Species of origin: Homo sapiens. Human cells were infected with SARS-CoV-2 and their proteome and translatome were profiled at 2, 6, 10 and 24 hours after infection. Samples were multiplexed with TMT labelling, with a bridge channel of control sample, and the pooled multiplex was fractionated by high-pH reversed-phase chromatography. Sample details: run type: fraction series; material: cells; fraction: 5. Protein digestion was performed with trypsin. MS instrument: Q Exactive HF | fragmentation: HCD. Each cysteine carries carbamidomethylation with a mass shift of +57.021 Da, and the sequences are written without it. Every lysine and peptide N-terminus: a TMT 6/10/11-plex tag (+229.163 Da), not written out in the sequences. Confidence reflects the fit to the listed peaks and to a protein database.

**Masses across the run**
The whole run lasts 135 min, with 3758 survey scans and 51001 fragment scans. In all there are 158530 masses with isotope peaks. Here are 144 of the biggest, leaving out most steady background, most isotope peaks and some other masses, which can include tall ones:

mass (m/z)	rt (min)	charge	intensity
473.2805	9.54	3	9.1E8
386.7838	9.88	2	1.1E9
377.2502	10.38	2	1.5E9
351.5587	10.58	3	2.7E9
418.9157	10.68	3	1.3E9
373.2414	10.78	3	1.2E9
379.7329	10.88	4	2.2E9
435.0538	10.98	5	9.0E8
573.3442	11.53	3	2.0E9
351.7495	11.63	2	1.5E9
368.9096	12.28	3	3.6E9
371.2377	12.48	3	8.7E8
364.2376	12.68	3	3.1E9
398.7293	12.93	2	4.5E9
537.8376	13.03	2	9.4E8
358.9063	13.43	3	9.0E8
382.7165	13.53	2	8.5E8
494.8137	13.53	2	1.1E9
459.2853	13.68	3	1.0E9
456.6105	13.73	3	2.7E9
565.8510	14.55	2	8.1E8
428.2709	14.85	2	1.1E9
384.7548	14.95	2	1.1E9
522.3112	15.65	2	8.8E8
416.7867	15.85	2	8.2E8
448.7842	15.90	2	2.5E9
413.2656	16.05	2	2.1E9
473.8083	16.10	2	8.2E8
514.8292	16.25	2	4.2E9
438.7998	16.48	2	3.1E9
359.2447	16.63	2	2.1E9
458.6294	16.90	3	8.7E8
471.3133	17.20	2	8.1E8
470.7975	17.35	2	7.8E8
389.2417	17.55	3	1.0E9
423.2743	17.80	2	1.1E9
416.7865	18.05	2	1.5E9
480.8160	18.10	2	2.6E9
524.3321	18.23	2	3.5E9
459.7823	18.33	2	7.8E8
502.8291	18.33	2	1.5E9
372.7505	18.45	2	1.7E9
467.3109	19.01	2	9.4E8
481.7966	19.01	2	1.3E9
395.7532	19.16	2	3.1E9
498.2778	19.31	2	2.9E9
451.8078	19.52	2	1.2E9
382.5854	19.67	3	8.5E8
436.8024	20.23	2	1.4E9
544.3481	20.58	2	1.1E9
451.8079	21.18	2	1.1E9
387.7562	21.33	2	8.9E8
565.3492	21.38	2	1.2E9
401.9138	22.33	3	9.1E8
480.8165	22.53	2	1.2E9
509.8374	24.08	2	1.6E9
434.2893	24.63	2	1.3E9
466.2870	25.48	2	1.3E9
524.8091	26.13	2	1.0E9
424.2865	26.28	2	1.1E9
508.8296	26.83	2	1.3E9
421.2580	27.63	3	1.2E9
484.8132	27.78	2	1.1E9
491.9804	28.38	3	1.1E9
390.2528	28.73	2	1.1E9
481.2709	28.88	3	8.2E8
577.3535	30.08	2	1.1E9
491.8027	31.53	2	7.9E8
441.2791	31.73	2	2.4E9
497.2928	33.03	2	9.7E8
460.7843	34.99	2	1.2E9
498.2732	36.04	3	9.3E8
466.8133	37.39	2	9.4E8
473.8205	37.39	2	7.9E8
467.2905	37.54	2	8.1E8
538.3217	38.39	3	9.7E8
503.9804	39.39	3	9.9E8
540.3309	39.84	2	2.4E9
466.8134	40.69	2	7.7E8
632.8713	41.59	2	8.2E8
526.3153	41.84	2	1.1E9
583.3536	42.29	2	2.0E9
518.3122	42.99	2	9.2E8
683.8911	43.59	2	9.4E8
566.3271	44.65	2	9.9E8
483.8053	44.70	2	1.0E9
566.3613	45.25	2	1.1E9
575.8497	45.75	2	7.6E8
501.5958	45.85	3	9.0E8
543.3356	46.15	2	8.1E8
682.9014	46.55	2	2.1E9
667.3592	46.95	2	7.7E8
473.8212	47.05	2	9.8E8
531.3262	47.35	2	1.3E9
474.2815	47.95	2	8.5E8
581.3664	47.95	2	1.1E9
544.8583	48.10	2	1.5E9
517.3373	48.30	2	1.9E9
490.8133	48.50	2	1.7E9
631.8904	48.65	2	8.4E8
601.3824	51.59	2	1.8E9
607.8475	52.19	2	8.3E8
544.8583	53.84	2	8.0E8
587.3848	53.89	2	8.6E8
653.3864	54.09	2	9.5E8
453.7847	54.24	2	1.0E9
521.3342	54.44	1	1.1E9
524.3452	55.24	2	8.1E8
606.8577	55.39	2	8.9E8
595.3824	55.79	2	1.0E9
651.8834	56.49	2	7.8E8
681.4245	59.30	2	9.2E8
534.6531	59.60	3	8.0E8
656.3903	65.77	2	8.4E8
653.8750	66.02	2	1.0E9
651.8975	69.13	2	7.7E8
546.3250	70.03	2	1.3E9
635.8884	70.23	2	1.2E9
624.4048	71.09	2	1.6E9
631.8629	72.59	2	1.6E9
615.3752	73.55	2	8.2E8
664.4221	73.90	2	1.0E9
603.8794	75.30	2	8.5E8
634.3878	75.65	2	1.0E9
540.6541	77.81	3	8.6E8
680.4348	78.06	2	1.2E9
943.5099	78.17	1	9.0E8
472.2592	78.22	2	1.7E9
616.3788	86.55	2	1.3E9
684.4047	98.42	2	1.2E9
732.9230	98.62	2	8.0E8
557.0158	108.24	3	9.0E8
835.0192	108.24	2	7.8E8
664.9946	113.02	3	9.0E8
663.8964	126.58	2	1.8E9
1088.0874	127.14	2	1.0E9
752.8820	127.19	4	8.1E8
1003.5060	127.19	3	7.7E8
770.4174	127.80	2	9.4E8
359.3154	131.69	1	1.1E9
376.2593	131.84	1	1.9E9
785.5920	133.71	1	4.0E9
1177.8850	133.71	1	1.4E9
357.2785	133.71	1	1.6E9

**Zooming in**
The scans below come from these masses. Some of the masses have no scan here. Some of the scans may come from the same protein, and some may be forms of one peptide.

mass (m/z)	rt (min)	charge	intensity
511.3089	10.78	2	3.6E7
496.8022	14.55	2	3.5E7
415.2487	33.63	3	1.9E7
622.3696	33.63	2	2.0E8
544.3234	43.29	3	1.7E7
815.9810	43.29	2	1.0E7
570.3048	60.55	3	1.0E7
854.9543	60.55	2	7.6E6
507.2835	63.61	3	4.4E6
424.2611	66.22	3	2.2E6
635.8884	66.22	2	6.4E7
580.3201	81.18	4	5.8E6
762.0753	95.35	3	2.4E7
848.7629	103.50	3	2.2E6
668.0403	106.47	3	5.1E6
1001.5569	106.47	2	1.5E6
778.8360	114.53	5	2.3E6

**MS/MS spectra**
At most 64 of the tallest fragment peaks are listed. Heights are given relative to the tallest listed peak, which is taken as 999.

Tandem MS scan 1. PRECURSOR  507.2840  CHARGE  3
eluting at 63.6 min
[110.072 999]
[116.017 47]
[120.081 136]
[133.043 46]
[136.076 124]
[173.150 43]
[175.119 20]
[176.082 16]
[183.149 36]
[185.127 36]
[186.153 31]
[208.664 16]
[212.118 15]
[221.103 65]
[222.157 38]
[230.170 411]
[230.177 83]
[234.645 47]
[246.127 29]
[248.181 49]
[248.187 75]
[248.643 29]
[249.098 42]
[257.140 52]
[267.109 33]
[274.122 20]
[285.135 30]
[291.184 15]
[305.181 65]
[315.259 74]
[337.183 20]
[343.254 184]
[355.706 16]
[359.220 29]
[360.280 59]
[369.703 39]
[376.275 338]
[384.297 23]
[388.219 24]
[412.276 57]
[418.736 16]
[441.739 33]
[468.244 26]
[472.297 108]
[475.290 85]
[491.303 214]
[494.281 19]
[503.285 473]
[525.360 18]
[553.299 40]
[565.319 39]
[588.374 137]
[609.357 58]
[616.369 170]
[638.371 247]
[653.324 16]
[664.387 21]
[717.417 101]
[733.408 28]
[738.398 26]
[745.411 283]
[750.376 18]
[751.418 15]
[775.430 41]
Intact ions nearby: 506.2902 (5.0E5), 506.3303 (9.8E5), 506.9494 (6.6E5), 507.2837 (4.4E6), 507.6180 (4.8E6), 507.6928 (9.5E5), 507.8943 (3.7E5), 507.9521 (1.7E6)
Assignments:
immonium H: 110.072
immonium F: 120.081
immonium C(cam): 133.043
tag ion: 230.170
internal CI-28: 246.127
internal EH-18: 249.098
internal HF-28: 257.140
internal EH: 267.109
internal CI: 274.122
internal HF: 285.135
a1: 315.259
b1: 343.254
y1: 376.275
y4^2+: 388.219
b5^2+: 441.739
a2: 475.290
y2: 491.303
b2: 503.285
a3: 588.374
b3: 616.369
y3: 638.371
a4: 717.417
b4: 745.411
y4: 775.430
Interpretation: LCIEHFDK
Match confidence: high, 99%
Other candidates: n/a
Source protein: Zinc transporter ZIP10 (SLC39A10, Q9ULF5)

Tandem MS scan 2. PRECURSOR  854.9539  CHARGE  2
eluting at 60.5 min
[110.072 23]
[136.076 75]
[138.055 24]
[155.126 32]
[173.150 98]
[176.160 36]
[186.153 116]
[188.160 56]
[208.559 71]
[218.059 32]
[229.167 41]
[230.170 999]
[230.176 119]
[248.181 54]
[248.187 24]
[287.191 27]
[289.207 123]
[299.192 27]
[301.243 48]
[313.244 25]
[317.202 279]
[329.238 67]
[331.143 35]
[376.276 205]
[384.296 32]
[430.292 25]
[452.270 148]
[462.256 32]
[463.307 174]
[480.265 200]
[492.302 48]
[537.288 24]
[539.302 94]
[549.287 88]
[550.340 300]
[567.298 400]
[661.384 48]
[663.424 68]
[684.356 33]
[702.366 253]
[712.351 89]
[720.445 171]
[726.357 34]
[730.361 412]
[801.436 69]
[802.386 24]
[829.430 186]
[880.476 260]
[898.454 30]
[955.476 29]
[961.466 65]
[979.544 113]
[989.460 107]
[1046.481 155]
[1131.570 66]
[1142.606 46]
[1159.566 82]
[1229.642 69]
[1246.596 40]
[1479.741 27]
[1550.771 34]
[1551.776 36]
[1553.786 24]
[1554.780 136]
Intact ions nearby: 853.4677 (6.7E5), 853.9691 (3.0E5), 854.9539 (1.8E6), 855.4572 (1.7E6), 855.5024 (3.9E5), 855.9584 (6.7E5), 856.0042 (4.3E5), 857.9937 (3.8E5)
Assignments:
immonium Y: 136.076
internal CG: 218.059
tag ion: 230.170
a1: 289.207
b1: 317.202
internal CGI: 331.143
y1: 376.276
a2: 452.270
b2-18: 462.256
y2: 463.307
b2: 480.265
a3: 539.302
b3-18: 549.287
y3: 550.340
b3: 567.298
y4: 663.424
a4: 702.366
b4-18: 712.351
y5: 720.445
b4: 730.361
a5: 801.436
b5: 829.430
y6: 880.476
a6: 961.466
y7: 979.544
b6: 989.460
b7: 1046.481
a8: 1131.570
y8: 1142.606
b8: 1159.566
y9: 1229.642
b9: 1246.596
Interpretation: SYSYVCGISSK
Match confidence: high, 99%
Other candidates: n/a
Source protein: GMP synthase [glutamine-hydrolyzing] (GMPS, P49915)

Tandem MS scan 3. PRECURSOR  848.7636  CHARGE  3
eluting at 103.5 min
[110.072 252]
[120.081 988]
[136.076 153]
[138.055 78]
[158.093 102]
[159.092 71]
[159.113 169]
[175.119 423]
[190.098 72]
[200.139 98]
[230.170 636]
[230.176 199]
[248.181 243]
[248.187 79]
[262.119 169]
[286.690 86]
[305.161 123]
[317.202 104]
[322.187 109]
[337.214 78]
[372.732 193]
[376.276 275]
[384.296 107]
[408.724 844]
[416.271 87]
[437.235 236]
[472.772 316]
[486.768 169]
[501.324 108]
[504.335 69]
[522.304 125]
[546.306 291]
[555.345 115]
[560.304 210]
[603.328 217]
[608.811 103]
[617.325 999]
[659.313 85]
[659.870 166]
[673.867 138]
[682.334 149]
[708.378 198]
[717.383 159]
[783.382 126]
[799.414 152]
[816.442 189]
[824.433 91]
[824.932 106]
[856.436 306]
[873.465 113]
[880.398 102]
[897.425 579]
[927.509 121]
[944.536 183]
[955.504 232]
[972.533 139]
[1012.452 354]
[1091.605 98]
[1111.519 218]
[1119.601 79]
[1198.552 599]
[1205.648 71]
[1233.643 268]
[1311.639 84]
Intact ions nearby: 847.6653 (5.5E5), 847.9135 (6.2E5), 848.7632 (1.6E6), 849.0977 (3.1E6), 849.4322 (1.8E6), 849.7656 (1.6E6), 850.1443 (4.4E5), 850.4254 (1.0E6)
Assignments:
immonium F: 120.081
y1-17: 158.093
y1: 175.119
tag ion: 230.170
internal FN: 262.119
b3^2+: 286.690
y2-17: 305.161
b1: 317.202
y2: 322.187
b5^2+: 408.724
b2: 416.271
b6^2+: 437.235
b7^2+: 486.768
y4: 522.304
b3-17: 555.345
b8^2+: 560.304
b9-17^2+: 608.811
b9^2+: 617.325
b10^2+: 673.867
y5: 682.334
b11-18^2+: 708.378
b11^2+: 717.383
y6: 783.382
b5-17: 799.414
b5: 816.442
b13^2+: 824.433
b13^2+ 13C: 824.932
b6-17: 856.436
b6: 873.465
y7-17: 880.398
y7: 897.425
a7: 944.536
b7-17: 955.504
b7: 972.533
y8: 1012.452
a8: 1091.605
y9: 1111.519
b8: 1119.601
y10: 1198.552
a9: 1205.648
b9: 1233.643
y11: 1311.639
Interpretation: SVREDGVFNISVDNTCSLFR
Match confidence: high, 99%
Other candidates: n/a
Source protein: GMP synthase [glutamine-hydrolyzing] (GMPS, P49915)

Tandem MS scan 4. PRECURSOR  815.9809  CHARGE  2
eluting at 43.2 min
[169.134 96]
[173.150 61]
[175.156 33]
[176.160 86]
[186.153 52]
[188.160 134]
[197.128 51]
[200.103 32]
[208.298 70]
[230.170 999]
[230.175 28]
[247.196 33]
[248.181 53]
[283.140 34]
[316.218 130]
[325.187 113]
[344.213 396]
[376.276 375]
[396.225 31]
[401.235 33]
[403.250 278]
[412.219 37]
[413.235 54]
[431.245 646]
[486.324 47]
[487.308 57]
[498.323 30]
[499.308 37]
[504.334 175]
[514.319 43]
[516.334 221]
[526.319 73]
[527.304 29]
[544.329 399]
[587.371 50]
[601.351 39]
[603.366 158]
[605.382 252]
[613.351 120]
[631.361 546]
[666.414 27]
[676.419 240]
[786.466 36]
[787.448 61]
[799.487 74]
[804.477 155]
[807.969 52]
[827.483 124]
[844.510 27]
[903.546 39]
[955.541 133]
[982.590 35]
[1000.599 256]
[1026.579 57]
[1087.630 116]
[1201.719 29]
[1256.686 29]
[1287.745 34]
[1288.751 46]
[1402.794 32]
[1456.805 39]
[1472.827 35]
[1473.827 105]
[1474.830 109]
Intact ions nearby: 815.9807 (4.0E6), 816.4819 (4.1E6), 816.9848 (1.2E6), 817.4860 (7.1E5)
Assignments:
internal PV-28: 169.134
internal PV: 197.128
internal QA: 200.103
tag ion: 230.170
a1: 316.218
internal PVQ: 325.187
b1: 344.213
y1: 376.276
internal PVQA: 396.225
a2: 403.250
internal SPVQ: 412.219
b2-18: 413.235
b2: 431.245
y2-18: 486.324
y2-17: 487.308
y2: 504.334
a3: 516.334
b3-18: 526.319
b3-17: 527.304
b3: 544.329
y3-18: 587.371
a4: 603.366
y3: 605.382
b4-18: 613.351
b4: 631.361
y4: 676.419
y5-18: 786.466
y5-17: 787.448
a6: 799.487
y5: 804.477
b6: 827.483
y6: 903.546
b7: 955.541
y7-18: 982.590
y7: 1000.599
b8: 1026.579
y8: 1087.630
y10: 1287.745
y10 13C: 1288.751
Interpretation: NSLSPVQATQK
Match confidence: high, 99%
Other candidates: n/a
Source protein: Ladinin-1 (LAD1, O00515)

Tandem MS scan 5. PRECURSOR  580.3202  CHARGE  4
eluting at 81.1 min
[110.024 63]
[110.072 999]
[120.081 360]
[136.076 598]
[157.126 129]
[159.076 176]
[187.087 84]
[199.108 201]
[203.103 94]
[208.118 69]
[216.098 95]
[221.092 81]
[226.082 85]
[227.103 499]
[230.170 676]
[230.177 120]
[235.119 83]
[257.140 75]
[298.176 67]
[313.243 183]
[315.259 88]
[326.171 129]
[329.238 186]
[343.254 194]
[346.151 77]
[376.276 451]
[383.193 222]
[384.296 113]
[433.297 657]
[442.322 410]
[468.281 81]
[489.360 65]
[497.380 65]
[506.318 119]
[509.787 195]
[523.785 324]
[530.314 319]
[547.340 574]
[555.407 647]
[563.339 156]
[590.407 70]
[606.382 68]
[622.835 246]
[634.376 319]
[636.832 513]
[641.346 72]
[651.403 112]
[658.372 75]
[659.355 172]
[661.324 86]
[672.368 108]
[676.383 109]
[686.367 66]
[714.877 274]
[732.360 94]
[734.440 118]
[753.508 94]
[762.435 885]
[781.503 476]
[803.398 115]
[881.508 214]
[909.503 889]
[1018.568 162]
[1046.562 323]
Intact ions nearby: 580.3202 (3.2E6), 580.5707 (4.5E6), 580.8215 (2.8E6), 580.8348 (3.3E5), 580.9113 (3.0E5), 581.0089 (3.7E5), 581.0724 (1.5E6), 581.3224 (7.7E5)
Assignments:
immonium H: 110.072
immonium F: 120.081
immonium Y: 136.076
internal PE-28: 199.108
internal YG: 221.092
internal PE: 227.103
tag ion: 230.170
internal HP: 235.119
a1: 315.259
internal PEV: 326.171
b1: 343.254
y1: 376.276
internal PEVG: 383.193
y2: 433.297
b2: 506.318
b7^2+: 523.785
y3-17: 530.314
y3: 547.340
b3: 563.339
a4: 606.382
b4: 634.376
b9^2+: 636.832
y4-18: 658.372
y4-17: 659.355
y4: 676.383
b10^2+: 686.367
b11^2+: 714.877
a5: 734.440
b5: 762.435
a6: 881.508
b6: 909.503
a7: 1018.568
b7: 1046.562
Interpretation: LYGAQFHPEVGLTENGK
Match confidence: high, 99%
Other candidates: n/a
Source protein: GMP synthase [glutamine-hydrolyzing] (GMPS, P49915)

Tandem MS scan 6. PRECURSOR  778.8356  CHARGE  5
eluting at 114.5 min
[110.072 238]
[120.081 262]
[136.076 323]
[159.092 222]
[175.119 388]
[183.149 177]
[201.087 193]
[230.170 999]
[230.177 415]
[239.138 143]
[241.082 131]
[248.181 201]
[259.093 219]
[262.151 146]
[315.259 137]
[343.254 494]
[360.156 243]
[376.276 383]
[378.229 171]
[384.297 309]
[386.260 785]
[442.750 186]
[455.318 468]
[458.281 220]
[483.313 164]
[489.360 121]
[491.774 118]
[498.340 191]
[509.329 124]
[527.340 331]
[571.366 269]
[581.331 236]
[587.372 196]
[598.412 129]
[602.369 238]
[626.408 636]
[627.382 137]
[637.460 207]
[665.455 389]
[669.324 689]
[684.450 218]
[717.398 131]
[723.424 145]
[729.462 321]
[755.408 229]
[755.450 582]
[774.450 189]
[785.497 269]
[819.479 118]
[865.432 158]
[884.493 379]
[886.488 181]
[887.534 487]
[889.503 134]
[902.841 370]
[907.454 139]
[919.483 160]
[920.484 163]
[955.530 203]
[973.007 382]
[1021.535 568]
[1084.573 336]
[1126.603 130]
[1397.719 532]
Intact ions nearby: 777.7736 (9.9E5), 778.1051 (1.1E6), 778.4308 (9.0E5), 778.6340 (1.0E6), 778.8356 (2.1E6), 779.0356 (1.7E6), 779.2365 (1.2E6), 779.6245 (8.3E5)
Assignments:
y1: 175.119
tag ion: 230.170
a1: 315.259
b1: 343.254
b3-18: 509.329
b3: 527.340
a4: 598.412
b4: 626.408
internal PKPL: 665.455
y6: 729.462
b5: 755.450
b11^2+: 819.479
b6: 884.493
y20^3+: 902.841
b7: 955.530
y15^2+: 973.007
y16^2+: 1021.535
b8: 1084.573
y18^2+: 1126.603
Interpretation: LPSVEEAEVPKPLPPASKDEDEDIQSILR at M+1
Match confidence: fairly high, 90%
Other candidates: n/a
Source protein: Ladinin-1 (LAD1, O00515)

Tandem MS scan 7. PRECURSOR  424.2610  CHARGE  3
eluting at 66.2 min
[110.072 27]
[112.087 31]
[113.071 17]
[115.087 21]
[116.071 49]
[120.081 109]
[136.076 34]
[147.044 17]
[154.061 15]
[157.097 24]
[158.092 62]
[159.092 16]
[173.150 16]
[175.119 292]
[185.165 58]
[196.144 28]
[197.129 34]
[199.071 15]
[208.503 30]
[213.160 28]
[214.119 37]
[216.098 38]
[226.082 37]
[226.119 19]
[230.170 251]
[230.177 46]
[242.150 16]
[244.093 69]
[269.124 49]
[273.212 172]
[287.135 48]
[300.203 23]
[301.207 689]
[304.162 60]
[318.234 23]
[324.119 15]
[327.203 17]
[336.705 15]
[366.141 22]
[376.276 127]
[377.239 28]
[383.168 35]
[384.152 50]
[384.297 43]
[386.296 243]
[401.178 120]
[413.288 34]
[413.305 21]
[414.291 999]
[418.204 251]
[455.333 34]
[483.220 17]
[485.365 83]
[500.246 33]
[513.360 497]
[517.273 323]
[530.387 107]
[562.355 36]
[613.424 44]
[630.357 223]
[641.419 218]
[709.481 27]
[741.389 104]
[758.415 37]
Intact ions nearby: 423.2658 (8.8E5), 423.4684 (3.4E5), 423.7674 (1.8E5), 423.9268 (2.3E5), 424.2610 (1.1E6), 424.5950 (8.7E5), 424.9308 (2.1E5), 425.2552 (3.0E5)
Assignments:
immonium R-17: 112.087
y1-17: 158.092
y1: 175.119
internal IV-28: 185.165
internal IV: 213.160
internal VN: 214.119
internal NE-28: 216.098
internal NE-18: 226.082
tag ion: 230.170
internal QL: 242.150
internal NE: 244.093
a1: 273.212
y2-17: 287.135
b1: 301.207
y2: 304.162
internal LVN: 327.203
a2: 386.296
y3-17: 401.178
b2: 414.291
y3: 418.204
a3: 485.365
y4-17: 500.246
b3: 513.360
y4: 517.273
a4: 613.424
y5: 630.357
b4: 641.419
y6-17: 741.389
y6: 758.415
Interpretation: AIVQLVNER
Match confidence: high, 99%
Other candidates: n/a
Source protein: Platelet-activating factor acetylhydrolase IB subunit alpha1 (PAFAH1B3, Q15102)

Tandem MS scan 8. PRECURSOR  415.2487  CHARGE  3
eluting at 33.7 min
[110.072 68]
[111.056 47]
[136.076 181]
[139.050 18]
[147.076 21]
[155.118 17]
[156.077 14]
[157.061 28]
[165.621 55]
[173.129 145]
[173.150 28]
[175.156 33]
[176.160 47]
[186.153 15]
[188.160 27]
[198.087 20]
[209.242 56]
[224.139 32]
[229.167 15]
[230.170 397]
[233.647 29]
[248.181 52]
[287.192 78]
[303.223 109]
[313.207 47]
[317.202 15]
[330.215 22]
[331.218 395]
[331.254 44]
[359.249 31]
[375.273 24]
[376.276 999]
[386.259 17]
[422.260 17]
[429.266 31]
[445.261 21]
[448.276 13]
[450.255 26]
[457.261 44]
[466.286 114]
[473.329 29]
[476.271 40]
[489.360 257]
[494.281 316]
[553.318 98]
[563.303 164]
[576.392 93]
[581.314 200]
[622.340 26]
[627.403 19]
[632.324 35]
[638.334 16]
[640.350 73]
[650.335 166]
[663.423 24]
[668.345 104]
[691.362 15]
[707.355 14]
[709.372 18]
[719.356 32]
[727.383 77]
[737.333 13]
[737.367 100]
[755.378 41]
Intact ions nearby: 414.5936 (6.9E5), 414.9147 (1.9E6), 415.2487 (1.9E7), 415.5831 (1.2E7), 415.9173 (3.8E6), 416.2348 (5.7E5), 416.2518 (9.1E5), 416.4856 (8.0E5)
Assignments:
immonium Y: 136.076
tag ion: 230.170
a1: 303.223
b1: 331.218
y1-17: 359.249
y1: 376.276
y6^2+: 457.261
a2: 466.286
b2-18: 476.271
y2: 489.360
b2: 494.281
a3: 553.318
b3-18: 563.303
y3: 576.392
b3: 581.314
a4: 640.350
b4-18: 650.335
y4: 663.423
b4: 668.345
a5: 727.383
b5-18: 737.367
b5: 755.378
Interpretation: TYSSSLK
Match confidence: high, 99%
Other candidates: n/a
Source protein: Ladinin-1 (LAD1, O00515)

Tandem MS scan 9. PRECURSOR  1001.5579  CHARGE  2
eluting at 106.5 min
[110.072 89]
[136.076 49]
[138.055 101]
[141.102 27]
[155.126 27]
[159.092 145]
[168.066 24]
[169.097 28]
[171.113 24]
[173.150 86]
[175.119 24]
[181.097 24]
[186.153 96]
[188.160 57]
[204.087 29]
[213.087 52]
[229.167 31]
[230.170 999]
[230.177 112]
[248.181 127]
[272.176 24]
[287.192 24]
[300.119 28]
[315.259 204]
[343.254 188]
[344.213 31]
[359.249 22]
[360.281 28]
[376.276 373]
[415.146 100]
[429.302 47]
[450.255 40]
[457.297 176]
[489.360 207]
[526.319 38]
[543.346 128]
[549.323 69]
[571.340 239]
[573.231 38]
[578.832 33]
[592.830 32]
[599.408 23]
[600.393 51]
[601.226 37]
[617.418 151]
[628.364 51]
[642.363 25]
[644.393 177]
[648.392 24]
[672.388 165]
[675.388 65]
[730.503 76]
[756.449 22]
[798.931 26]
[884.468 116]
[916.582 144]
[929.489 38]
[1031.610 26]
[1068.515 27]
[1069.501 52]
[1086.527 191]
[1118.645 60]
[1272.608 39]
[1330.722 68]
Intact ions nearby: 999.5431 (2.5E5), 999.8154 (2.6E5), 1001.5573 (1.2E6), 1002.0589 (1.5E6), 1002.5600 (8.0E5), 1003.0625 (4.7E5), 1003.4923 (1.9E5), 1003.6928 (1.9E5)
Assignments:
immonium W: 159.092
internal PD: 213.087
tag ion: 230.170
internal PDS: 300.119
a1: 315.259
b1: 343.254
y1-17: 359.249
y1: 376.276
internal PDSD: 415.146
a2: 429.302
b2: 457.297
y2: 489.360
a3: 543.346
b3: 571.340
y3-18: 599.408
y3-17: 600.393
internal PDSDW: 601.226
y3: 617.418
a4: 644.393
b4: 672.388
y4: 730.503
b6: 884.468
y5: 916.582
y6: 1031.610
b8-18: 1068.515
b8-17: 1069.501
b8: 1086.527
y7: 1118.645
b9: 1272.608
y9: 1330.722
Interpretation: LNNTPDSDWLQLK
Match confidence: high, 99%
Other candidates: n/a
Source protein: Zinc transporter ZIP10 (SLC39A10, Q9ULF5)

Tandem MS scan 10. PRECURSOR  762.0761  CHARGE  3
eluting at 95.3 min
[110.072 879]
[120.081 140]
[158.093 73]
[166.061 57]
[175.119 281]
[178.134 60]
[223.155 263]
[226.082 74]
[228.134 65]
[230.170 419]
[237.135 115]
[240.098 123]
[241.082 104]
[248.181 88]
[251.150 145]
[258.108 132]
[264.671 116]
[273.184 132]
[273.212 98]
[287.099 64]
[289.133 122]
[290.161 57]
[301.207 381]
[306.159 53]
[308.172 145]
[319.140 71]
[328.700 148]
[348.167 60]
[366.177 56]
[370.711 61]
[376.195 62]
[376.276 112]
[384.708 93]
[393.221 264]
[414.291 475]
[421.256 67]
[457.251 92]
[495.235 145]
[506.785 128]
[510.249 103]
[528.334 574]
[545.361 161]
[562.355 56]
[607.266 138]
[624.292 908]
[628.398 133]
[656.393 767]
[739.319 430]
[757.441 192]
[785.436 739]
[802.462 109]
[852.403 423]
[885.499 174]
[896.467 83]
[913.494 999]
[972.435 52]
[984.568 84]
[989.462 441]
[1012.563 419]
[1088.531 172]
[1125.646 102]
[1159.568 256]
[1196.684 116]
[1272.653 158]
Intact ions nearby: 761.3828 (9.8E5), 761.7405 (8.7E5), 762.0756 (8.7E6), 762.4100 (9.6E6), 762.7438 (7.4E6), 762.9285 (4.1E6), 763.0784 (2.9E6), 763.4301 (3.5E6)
Assignments:
immonium H: 110.072
immonium F: 120.081
y1-17: 158.093
y1: 175.119
internal HI-28: 223.155
internal LN: 228.134
tag ion: 230.170
internal VH: 237.135
internal QE-18: 240.098
internal HI: 251.150
internal QE: 258.108
a1: 273.212
internal DNG: 287.099
y2-17: 289.133
b1: 301.207
y2: 306.159
internal AVH: 308.172
internal NGF: 319.140
internal HID: 366.177
b2: 414.291
internal IAVH: 421.256
y8^2+: 495.235
y4: 510.249
b3: 528.334
y5-17: 607.266
y5: 624.292
a4: 628.398
b4: 656.393
y6: 739.319
a5: 757.441
b5: 785.436
y7: 852.403
a6: 885.499
b6-17: 896.467
b6: 913.494
y8-17: 972.435
a7: 984.568
y8: 989.462
b7: 1012.563
y9: 1088.531
b8: 1125.646
y10: 1159.568
b9: 1196.684
y11: 1272.653
Interpretation: ALNQEQVIAVHIDNGFMR
Match confidence: high, 99%
Other candidates: n/a
Source protein: GMP synthase [glutamine-hydrolyzing] (GMPS, P49915)

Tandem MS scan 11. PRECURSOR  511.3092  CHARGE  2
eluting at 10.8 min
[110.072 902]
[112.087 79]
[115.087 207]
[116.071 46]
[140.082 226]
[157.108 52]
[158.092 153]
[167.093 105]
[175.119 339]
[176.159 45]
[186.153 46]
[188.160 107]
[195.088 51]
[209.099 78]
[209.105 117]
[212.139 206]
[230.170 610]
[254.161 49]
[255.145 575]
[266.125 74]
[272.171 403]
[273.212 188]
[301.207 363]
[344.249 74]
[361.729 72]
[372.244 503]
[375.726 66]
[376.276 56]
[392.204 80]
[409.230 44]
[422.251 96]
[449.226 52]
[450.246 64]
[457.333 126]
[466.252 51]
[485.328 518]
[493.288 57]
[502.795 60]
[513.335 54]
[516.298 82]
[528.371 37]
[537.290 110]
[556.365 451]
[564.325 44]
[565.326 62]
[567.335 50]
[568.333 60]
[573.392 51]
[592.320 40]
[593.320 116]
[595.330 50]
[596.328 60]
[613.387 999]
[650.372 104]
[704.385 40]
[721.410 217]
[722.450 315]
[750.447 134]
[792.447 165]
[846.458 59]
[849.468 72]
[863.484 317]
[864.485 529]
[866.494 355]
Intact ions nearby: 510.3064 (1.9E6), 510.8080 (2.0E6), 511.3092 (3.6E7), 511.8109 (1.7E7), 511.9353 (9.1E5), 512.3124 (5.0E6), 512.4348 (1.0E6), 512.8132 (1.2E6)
Assignments:
immonium H: 110.072
immonium R-17: 112.087
y1-18: 157.108
y1-17: 158.092
internal GH-28: 167.093
y1: 175.119
internal GH: 195.088
tag ion: 230.170
y2-18: 254.161
y2-17: 255.145
internal AGH: 266.125
y2: 272.171
a1: 273.212
b1: 301.207
a2: 344.249
b2: 372.244
b6^2+: 375.726
y3-17: 392.204
y3: 409.230
y4-17: 449.226
a3: 457.333
y4: 466.252
b3: 485.328
p-17^2+: 502.795
a4: 528.371
y5: 537.290
b4: 556.365
b5: 613.387
y6: 650.372
y7-17: 704.385
y7: 721.410
a6: 722.450
b6: 750.447
Interpretation: AALAGHPR
Match confidence: high, 99%
Other candidates: n/a
Source protein: Platelet-activating factor acetylhydrolase IB subunit alpha1 (PAFAH1B3, Q15102)

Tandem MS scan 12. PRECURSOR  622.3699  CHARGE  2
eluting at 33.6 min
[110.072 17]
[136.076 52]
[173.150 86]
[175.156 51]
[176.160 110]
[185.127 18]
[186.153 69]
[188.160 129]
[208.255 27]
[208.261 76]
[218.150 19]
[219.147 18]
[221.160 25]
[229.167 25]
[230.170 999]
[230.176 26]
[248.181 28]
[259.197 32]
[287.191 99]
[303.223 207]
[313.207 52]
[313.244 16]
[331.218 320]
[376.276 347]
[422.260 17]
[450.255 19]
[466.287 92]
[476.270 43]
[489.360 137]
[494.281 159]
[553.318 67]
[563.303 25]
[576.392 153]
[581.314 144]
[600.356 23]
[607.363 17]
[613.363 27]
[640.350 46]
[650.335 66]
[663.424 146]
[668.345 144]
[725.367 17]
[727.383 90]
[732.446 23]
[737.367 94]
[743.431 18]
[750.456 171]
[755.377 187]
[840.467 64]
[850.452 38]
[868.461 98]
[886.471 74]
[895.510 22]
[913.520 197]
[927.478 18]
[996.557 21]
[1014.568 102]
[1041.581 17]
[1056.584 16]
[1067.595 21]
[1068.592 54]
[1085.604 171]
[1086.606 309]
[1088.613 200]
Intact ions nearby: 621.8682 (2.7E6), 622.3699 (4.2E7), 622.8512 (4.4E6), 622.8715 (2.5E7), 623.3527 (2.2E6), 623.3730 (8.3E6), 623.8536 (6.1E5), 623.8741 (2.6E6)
The same neutral mass as scan 8, in a different charge state and at about the same time. The peaks in common include that scan's b2, b3, b4, b5, y1, y2, y3 and y4.
Assignments:
immonium Y: 136.076
tag ion: 230.170
a1: 303.223
b1: 331.218
y1: 376.276
a2: 466.287
b2-18: 476.270
y2: 489.360
b2: 494.281
a3: 553.318
b3-18: 563.303
y3: 576.392
b3: 581.314
p-18^2+: 613.363
a4: 640.350
b4-18: 650.335
y4: 663.424
b4: 668.345
a5: 727.383
y5-18: 732.446
b5-18: 737.367
y5: 750.456
b5: 755.377
a6: 840.467
b6-18: 850.452
b6: 868.461
y6-18: 895.510
y6: 913.520
Interpretation: TYSSSLK
Match confidence: high, 99%
Other candidates: n/a
Source protein: Ladinin-1 (LAD1, O00515)

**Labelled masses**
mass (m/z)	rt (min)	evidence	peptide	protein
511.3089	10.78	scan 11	AALAGHPR	PAFAH1B3
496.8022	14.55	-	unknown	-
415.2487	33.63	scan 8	TYSSSLK	LAD1
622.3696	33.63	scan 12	TYSSSLK	LAD1
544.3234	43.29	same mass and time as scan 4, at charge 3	NSLSPVQATQK	LAD1
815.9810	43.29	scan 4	NSLSPVQATQK	LAD1
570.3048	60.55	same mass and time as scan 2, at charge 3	SYSYVCGISSK	GMPS
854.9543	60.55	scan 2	SYSYVCGISSK	GMPS
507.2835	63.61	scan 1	LCIEHFDK	SLC39A10
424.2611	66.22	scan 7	AIVQLVNER	PAFAH1B3
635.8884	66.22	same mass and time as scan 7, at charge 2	AIVQLVNER	PAFAH1B3
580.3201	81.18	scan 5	LYGAQFHPEVGLTENGK	GMPS
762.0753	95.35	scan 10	ALNQEQVIAVHIDNGFMR	GMPS
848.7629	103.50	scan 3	SVREDGVFNISVDNTCSLFR	GMPS
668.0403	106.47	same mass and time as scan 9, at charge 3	LNNTPDSDWLQLK	SLC39A10
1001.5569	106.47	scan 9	LNNTPDSDWLQLK	SLC39A10
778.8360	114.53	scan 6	LPSVEEAEVPKPLPPASKDEDEDIQSILR at M+1	LAD1

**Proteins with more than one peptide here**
- Scans 1 and 9: 2 peptides of Zinc transporter ZIP10 (SLC39A10, Q9ULF5). These scans cover residues 375-382 and 550-562 of its 831 residues.
- Scans 2, 3, 5 and 10: 4 peptides of GMP synthase [glutamine-hydrolyzing] (GMPS, P49915). These scans cover residues 122-141, 184-200, 259-276 and 525-535 of its 693 residues.
- Scans 4, 6, 8 and 12: 3 peptides of Ladinin-1 (LAD1, O00515). These scans cover residues 62-90, 120-130 and 361-367 of its 517 residues.
- Scans 7 and 11: 2 peptides of Platelet-activating factor acetylhydrolase IB subunit alpha1 (PAFAH1B3, Q15102). These scans cover residues 119-127 and 161-168 of its 231 residues.